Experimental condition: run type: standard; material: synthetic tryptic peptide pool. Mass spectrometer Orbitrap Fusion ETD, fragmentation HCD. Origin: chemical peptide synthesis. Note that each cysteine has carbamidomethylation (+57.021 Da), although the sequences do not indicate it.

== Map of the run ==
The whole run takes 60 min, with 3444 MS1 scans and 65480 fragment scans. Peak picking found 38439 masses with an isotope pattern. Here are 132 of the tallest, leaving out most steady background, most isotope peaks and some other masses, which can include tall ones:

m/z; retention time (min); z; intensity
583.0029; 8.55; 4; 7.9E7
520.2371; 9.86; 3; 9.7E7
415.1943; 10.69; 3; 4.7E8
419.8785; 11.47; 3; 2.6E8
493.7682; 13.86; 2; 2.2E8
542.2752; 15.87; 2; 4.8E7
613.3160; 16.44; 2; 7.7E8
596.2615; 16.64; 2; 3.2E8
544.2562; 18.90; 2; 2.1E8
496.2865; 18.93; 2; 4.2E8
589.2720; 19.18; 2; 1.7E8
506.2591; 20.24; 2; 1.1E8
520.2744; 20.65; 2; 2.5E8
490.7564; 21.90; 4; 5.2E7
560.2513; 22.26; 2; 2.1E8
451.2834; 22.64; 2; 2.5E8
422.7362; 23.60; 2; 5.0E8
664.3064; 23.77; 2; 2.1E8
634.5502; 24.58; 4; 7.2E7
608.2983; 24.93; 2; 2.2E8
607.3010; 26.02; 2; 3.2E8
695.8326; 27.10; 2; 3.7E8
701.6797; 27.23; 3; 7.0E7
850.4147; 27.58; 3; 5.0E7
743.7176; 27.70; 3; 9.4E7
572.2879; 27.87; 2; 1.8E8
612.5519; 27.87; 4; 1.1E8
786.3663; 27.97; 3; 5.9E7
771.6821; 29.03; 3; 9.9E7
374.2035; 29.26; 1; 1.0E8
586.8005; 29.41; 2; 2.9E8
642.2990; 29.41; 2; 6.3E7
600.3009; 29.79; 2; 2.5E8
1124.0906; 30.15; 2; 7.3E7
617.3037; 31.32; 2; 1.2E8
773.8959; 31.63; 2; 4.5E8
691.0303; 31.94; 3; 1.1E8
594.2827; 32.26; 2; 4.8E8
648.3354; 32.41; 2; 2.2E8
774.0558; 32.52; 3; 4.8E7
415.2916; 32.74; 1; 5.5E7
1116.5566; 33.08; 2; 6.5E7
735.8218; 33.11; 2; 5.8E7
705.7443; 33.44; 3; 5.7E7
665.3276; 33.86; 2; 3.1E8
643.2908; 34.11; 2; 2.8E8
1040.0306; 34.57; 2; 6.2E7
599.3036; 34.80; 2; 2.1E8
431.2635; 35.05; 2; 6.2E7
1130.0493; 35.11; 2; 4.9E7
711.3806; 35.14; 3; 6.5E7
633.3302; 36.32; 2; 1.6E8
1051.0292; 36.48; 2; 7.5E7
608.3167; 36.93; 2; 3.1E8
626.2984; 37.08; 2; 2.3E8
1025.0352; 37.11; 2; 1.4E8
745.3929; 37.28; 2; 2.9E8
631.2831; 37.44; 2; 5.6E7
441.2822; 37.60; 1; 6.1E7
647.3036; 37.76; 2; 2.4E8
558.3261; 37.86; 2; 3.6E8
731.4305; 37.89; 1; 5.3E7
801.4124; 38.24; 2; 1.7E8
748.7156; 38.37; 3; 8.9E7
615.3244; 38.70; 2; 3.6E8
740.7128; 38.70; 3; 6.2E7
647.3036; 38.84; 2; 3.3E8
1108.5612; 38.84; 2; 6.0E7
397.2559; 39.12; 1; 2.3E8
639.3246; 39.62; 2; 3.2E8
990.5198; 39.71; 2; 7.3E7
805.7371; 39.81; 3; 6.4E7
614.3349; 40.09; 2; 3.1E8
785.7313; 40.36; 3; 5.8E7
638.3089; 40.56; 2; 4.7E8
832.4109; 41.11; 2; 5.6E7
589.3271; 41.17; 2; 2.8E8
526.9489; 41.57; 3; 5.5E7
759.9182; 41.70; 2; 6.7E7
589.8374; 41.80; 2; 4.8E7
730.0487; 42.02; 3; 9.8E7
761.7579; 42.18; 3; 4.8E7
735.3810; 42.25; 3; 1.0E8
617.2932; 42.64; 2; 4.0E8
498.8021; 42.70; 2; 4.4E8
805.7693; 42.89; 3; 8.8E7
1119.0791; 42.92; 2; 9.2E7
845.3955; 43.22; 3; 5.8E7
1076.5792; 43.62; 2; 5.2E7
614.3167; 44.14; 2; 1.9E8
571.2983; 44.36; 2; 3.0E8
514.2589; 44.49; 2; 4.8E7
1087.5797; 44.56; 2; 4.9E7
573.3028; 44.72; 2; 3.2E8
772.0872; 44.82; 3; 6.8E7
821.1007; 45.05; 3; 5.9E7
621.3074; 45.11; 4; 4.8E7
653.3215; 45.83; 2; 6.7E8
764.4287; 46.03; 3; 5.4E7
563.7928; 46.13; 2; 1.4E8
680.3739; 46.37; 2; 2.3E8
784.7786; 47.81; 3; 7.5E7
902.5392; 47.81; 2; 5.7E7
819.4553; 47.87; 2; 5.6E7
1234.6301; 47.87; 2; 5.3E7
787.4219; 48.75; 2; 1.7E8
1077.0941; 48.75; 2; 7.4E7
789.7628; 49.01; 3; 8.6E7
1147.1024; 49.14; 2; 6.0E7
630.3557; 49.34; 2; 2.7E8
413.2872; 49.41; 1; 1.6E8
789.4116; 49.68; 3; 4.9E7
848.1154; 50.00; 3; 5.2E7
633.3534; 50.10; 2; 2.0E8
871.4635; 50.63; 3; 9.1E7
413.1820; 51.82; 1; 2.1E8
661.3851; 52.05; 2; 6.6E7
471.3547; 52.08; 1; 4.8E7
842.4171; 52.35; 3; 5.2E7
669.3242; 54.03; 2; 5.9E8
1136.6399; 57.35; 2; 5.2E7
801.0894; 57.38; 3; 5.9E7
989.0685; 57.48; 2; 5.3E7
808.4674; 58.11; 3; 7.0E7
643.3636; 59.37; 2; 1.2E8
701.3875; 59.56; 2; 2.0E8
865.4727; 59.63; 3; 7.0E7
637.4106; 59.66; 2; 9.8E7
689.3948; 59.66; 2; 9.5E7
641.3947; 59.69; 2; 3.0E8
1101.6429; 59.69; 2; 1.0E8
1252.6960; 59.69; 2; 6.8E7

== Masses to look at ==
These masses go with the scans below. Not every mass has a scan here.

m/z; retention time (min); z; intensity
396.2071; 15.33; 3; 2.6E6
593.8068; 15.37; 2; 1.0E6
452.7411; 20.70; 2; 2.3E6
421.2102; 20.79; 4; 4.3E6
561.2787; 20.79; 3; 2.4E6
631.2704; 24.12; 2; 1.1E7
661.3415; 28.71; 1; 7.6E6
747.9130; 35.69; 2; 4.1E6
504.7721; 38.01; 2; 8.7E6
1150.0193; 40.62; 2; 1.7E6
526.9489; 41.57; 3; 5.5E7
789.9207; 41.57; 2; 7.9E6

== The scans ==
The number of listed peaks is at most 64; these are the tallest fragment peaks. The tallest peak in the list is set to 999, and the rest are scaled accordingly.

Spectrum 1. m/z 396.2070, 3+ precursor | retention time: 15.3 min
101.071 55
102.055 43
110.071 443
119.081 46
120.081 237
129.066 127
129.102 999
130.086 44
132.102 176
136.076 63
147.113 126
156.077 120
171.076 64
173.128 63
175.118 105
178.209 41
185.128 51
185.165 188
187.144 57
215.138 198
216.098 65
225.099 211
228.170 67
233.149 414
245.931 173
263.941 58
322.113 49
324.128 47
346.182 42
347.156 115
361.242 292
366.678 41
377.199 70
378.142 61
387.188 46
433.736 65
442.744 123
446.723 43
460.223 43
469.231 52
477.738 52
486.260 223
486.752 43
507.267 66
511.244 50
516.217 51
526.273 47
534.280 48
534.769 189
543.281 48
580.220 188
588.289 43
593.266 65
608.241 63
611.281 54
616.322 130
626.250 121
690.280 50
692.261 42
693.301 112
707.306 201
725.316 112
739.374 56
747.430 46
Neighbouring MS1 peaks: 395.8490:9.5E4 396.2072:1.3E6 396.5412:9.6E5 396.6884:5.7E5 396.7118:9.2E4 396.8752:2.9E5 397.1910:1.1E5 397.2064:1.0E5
Match: TNSHGETVKTL
Est. probability: 99%
Other contenders: none
Peak labels: 102.055 [Imm-E], 110.071 [Imm-H], 132.102 [y1], 215.138 [y2-H2O], 216.098 [b2], 233.149 [y2], 324.128 [internal HGE], 361.242 [y3], 387.188 [internal GETV], 433.736 [y8-H2O++], 442.744 [y8++], 477.738 [b9++], 486.260 [y9++], 534.280 [y10-H2O++], 534.769 [y10-NH3++], 543.281 [y10++], 608.241 [b6-H2O], 626.250 [b6], 747.430 [y7]

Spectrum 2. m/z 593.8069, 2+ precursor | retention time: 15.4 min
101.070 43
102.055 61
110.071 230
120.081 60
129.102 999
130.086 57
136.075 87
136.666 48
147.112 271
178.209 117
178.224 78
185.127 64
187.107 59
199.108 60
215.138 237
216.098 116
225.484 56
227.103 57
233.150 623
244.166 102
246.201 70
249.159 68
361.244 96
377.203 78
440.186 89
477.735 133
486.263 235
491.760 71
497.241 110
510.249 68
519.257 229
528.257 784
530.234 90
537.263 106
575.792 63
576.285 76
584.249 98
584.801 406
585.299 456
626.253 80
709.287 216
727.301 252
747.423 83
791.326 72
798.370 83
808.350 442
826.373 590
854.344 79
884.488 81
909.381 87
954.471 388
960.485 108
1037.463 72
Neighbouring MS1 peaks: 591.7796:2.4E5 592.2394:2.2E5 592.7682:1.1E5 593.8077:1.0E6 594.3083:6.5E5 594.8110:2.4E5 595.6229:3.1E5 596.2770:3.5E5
Same neutral mass as scan 1, in a different charge state and at about the same time. The peaks in common include that scan's b2, b6, b9++, y2, y3, y7 and y9++.
Match: TNSHGETVKTL
Est. probability: 99%
Other contenders: none
Peak labels: 102.055 [Imm-E], 110.071 [Imm-H], 215.138 [y2-H2O], 216.098 [b2], 233.150 [y2], 361.244 [y3], 440.186 [b4], 477.735 [b9++], 486.263 [y9++], 519.257 [b10-H2O++], 528.257 [b10++], 584.801 [parent-H2O++], 585.299 [parent-NH3++], 626.253 [b6], 709.287 [b7-H2O], 727.301 [b7], 747.423 [y7], 798.370 [a8], 808.350 [b8-H2O], 826.373 [b8], 884.488 [y8], 954.471 [b9]

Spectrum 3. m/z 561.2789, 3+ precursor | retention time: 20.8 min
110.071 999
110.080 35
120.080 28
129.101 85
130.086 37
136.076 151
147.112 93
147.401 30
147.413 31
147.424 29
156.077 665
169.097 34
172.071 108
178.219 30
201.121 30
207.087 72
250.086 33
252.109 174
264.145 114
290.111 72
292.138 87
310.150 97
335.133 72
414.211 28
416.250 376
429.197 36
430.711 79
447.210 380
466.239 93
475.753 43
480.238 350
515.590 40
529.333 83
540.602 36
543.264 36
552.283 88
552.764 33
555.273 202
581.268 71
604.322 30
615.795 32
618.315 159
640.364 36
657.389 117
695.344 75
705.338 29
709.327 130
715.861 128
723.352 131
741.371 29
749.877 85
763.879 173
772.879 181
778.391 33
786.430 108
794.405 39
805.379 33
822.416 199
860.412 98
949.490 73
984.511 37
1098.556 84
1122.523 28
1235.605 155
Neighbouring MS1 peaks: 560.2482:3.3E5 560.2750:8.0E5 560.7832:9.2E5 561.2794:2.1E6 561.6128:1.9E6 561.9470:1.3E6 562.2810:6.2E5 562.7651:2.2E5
Match: HNTVEQLHYIPGHH
Est. probability: 99%
Other contenders: none
Peak labels: 110.071 [Imm-H], 136.076 [Imm-Y], 156.077 [y1], 201.121 [internal TV], 252.109 [b2], 292.138 [internal PGH], 414.211 [internal LHY], 429.197 [y4-H2O], 430.711 [y7++], 447.210 [y4], 480.238 [b8++], 515.590 [y13+++], 552.764 [b9-H2O++], 555.273 [parent-H2O+++], 581.268 [b5], 615.795 [y10++], 618.315 [b10++], 695.344 [b12++], 709.327 [b6], 715.861 [y12++], 723.352 [y6], 763.879 [b13++], 772.879 [y13++], 794.405 [a7], 805.379 [b7-NH3], 822.416 [b7], 860.412 [y7], 1122.523 [b9], 1235.605 [b10]

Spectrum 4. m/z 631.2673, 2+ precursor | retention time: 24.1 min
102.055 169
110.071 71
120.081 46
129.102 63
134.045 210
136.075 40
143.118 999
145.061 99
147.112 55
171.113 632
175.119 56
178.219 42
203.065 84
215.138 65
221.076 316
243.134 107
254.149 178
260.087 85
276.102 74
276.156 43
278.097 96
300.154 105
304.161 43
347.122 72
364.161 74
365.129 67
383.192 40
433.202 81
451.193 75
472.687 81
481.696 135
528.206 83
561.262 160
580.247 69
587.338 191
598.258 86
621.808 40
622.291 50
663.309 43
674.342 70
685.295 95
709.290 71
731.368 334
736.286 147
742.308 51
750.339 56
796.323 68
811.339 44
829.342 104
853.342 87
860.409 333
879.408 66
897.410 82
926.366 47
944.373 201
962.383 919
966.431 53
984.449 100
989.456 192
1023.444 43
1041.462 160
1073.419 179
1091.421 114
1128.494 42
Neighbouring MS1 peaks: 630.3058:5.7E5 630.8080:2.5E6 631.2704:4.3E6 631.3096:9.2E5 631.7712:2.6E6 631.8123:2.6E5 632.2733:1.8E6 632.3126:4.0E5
Match: GLEPEHSFSGSD
Est. probability: 90%
Other contenders: none
Peak labels: 102.055 [Imm-E], 110.071 [Imm-H], 120.081 [Imm-F], 134.045 [y1], 143.118 [a2], 145.061 [internal SG], 171.113 [b2], 203.065 [y2-H2O], 215.138 [internal LE-CO], 221.076 [y2], 243.134 [internal LE], 260.087 [y3-H2O], 278.097 [y3], 300.154 [b3], 347.122 [y4-H2O], 364.161 [internal PEH], 365.129 [y4], 451.193 [internal PEHS], 472.687 [y9-H2O++], 481.696 [y9++], 598.258 [internal PEHSF], 663.309 [b6], 685.295 [internal PEHSFS], 736.286 [y7], 750.339 [b7], 879.408 [b8-H2O], 897.410 [b8], 944.373 [y9-H2O], 962.383 [y9], 966.431 [b9-H2O], 984.449 [b9], 1023.444 [b10-H2O], 1041.462 [b10], 1073.419 [y10-H2O], 1091.421 [y10], 1128.494 [b11]

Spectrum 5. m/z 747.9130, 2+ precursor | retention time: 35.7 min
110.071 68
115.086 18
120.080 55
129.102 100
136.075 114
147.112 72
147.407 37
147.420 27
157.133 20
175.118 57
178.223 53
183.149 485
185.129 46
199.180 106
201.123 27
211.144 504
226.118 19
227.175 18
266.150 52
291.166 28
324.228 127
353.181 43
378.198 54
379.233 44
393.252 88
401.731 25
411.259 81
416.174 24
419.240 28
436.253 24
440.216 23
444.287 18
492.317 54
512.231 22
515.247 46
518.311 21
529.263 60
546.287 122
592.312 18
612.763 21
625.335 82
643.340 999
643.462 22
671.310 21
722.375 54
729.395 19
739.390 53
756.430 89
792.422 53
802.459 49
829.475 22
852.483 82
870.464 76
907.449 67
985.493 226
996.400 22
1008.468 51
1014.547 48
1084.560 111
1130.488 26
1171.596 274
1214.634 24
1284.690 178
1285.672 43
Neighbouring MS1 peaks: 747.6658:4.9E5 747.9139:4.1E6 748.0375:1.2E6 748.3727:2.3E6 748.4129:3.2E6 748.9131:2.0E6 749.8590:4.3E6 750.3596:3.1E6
Match: PIISVDNLPPASSGK
Est. probability: 99%
Other contenders: none
Peak labels: 129.102 [y1-H2O], 147.112 [y1], 183.149 [a2], 199.180 [internal II-CO], 201.123 [internal IS], 211.144 [b2], 227.175 [internal II], 266.150 [internal PPA], 291.166 [y3], 324.228 [b3], 353.181 [internal PPAS], 378.198 [y4], 379.233 [internal LPPA], 393.252 [b4-H2O], 411.259 [b4], 416.174 [internal SVDN], 440.216 [internal DNLP], 492.317 [b5-H2O], 529.263 [y6-NH3], 546.287 [y6], 643.340 [y7], 722.375 [b7-NH3], 739.390 [b7], 756.430 [y8], 852.483 [b8], 870.464 [y9], 985.493 [y10], 1084.560 [y11], 1171.596 [y12], 1284.690 [y13], 1285.672 [y13 iso1]

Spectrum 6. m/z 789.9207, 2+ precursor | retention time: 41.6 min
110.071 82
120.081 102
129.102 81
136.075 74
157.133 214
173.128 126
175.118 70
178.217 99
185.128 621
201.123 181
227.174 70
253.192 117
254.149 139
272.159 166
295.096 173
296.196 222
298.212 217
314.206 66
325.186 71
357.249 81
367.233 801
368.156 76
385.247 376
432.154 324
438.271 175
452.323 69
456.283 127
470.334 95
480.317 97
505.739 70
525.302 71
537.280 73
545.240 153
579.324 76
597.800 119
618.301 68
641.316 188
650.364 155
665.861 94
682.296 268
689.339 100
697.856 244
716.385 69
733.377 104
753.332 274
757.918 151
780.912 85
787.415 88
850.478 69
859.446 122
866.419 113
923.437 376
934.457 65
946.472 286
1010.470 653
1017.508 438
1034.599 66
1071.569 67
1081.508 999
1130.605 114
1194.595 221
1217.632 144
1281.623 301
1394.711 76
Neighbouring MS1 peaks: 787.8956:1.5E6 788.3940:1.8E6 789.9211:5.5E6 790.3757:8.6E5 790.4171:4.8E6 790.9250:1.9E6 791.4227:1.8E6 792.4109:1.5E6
Match: LALSIASGLAHLHM[+15.9949]E
Est. probability: 99%
Other contenders: none
Peak labels: 110.071 [Imm-H], 157.133 [a2], 173.128 [internal LS-CO], 185.128 [b2], 201.123 [internal LS], 254.149 [internal ALS-H2O], 272.159 [internal ALS], 295.096 [y2], 296.196 [internal LSI-H2O], 298.212 [b3], 314.206 [internal LSI], 357.249 [a4], 367.233 [b4-H2O], 368.156 [y3-CH4SO], 385.247 [b4], 432.154 [y3], 480.317 [b5-H2O], 505.739 [y9++], 545.240 [y4], 597.800 [y11++], 618.301 [y5-CH4SO], 641.316 [y12++], 665.861 [y13-CH4SO++], 682.296 [y5], 689.339 [y6-CH4SO], 697.856 [y13++], 716.385 [b14++], 733.377 [y14++], 753.332 [y6], 757.918 [parent-CH4SO++], 780.912 [parent-H2O++], 859.446 [y8-CH4SO], 866.419 [y7], 923.437 [y8], 946.472 [y9-CH4SO], 1010.470 [y9], 1017.508 [y10-CH4SO], 1034.599 [b11], 1081.508 [y10], 1130.605 [y11-CH4SO], 1194.595 [y11], 1217.632 [y12-CH4SO], 1281.623 [y12], 1394.711 [y13]

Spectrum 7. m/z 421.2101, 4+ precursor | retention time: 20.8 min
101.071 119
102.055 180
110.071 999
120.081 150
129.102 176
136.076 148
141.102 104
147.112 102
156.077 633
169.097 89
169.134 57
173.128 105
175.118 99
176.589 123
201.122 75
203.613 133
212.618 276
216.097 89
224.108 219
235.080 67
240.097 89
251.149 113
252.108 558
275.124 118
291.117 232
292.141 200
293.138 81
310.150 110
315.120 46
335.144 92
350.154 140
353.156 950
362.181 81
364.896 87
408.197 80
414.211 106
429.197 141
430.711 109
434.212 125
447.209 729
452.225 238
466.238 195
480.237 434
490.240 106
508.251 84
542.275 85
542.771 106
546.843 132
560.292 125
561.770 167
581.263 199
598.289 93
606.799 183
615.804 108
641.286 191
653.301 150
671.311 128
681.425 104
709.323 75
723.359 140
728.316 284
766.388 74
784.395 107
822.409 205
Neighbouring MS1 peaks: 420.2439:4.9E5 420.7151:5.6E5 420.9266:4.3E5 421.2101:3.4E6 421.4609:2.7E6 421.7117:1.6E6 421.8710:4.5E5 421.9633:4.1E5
Same neutral mass as scan 3, at another charge and at about the same time. The peaks in common include that scan's b6, b7, b8++, y1, y4, y6, y7++ and y10++.
Match: HNTVEQLHYIPGHH
Est. probability: 99%
Other contenders: none
Peak labels: 101.071 [Imm-Q], 102.055 [Imm-E], 110.071 [Imm-H], 136.076 [Imm-Y], 156.077 [y1], 173.128 [internal TV-CO], 201.122 [internal TV], 216.097 [internal NT], 224.108 [y4++], 235.080 [b2-NH3], 251.149 [internal LH], 252.108 [b2], 275.124 [y2-H2O], 292.141 [internal PGH], 293.138 [y2], 335.144 [b3-H2O], 350.154 [y3], 353.156 [b3], 362.181 [y6++], 414.211 [internal LHY], 429.197 [y4-H2O], 430.711 [y7++], 434.212 [b4-H2O], 447.209 [y4], 452.225 [b4], 480.237 [b8++], 508.251 [internal EQLH], 542.275 [internal QLHY], 542.771 [y9-NH3++], 560.292 [y5], 561.770 [b9++], 581.263 [b5], 606.799 [y10-H2O++], 615.804 [y10++], 709.323 [b6], 723.359 [y6], 822.409 [b7]

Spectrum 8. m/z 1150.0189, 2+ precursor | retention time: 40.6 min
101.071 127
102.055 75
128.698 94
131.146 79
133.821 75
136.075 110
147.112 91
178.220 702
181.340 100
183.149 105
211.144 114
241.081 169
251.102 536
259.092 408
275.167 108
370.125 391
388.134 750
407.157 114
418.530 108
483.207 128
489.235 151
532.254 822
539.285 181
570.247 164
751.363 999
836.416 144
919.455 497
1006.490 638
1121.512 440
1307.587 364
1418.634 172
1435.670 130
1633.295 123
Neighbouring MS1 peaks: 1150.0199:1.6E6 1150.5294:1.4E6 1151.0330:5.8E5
Match: unknown

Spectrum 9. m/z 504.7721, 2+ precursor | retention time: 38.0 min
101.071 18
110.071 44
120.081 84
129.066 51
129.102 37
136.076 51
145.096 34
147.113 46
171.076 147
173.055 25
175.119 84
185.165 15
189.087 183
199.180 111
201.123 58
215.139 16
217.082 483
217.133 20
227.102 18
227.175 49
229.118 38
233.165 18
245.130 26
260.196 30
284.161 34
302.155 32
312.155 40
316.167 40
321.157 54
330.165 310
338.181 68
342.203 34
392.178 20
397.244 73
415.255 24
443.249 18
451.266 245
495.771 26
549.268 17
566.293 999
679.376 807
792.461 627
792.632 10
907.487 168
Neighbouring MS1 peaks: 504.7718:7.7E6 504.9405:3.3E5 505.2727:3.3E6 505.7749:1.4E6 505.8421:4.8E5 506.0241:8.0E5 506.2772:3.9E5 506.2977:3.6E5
Match: TDLIDIYR
Est. probability: 99%
Other contenders: none
Peak labels: 136.076 [Imm-Y], 175.119 [y1], 189.087 [a2], 199.180 [internal LI-CO], 201.123 [internal DL-CO], 217.082 [b2], 227.175 [internal LI], 229.118 [internal DL], 312.155 [b3-H2O], 321.157 [y2-NH3], 330.165 [b3], 338.181 [y2], 342.203 [internal DLI], 392.178 [internal DIY], 415.255 [a4], 443.249 [b4], 451.266 [y3], 495.771 [parent-H2O++], 549.268 [y4-NH3], 566.293 [y4], 679.376 [y5], 792.461 [y6], 907.487 [y7]

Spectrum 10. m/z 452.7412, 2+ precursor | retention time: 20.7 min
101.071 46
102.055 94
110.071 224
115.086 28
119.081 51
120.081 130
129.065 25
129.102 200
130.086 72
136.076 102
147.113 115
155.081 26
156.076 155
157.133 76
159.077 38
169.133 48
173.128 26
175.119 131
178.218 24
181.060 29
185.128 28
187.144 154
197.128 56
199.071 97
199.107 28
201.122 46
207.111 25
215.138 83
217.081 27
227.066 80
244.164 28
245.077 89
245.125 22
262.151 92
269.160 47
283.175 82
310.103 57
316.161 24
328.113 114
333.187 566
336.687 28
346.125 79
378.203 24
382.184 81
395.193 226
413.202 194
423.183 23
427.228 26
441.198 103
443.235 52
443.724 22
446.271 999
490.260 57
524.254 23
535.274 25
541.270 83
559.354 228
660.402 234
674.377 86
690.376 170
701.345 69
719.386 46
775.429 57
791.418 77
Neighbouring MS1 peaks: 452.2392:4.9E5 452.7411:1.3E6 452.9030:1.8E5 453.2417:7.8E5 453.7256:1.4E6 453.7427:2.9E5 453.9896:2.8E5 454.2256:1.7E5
Match: EDTIIASR
Est. probability: 99%
Other contenders: none
Peak labels: 102.055 [a1], 157.133 [internal IA-CO], 159.077 [internal AS], 175.119 [y1], 185.128 [internal IA], 187.144 [internal TI-CO], 197.128 [internal TI-H2O], 215.138 [internal TI], 217.081 [a2], 227.066 [b2-H2O], 245.077 [b2], 245.125 [y2-NH3], 262.151 [y2], 316.161 [y3-NH3], 328.113 [b3-H2O], 333.187 [y3], 346.125 [b3], 441.198 [b4-H2O], 446.271 [y4], 559.354 [y5], 660.402 [y6], 775.429 [y7]

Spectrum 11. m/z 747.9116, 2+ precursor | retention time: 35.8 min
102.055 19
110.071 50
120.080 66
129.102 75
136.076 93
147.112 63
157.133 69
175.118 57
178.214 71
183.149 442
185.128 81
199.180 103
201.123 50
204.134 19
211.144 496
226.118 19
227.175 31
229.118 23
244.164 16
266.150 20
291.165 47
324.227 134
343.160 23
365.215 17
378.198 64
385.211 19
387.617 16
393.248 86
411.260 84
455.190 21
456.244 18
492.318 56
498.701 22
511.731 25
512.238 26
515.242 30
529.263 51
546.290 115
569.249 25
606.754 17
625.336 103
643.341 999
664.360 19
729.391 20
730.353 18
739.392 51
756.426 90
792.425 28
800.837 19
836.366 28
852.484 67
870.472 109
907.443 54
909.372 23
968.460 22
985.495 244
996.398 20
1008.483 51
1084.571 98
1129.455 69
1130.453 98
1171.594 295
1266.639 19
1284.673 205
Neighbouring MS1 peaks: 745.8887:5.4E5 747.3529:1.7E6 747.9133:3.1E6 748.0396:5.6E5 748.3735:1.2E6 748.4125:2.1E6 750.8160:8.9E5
Same precursor as scan 5 and at about the same time. The peaks in common include scan 5's y6, y7, y8, y9, y10, y11, y12 and y13.
Match: PIISVDNLPPASSGK
Est. probability: 99%
Other contenders: none
Peak labels: 129.102 [y1-H2O], 147.112 [y1], 183.149 [a2], 199.180 [internal II-CO], 201.123 [internal IS], 204.134 [y2], 211.144 [b2], 227.175 [internal II], 266.150 [internal PPA], 291.165 [y3], 324.227 [b3], 343.160 [internal DNL], 378.198 [y4], 393.248 [b4-H2O], 411.260 [b4], 492.318 [b5-H2O], 529.263 [y6-NH3], 546.290 [y6], 643.341 [y7], 739.392 [b7], 756.426 [y8], 852.484 [b8], 870.472 [y9], 968.460 [y10-NH3], 985.495 [y10], 1084.571 [y11], 1171.594 [y12], 1284.673 [y13]

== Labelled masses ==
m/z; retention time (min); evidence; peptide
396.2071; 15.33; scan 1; TNSHGETVKTL
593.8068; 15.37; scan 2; TNSHGETVKTL
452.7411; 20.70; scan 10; EDTIIASR
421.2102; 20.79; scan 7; HNTVEQLHYIPGHH
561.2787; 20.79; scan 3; HNTVEQLHYIPGHH
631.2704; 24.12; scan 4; GLEPEHSFSGSD
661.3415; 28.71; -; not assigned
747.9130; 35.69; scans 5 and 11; PIISVDNLPPASSGK
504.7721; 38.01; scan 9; TDLIDIYR
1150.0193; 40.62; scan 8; not assigned
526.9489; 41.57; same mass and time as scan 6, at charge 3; LALSIASGLAHLHM[+15.9949]E
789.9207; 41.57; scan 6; LALSIASGLAHLHM[+15.9949]E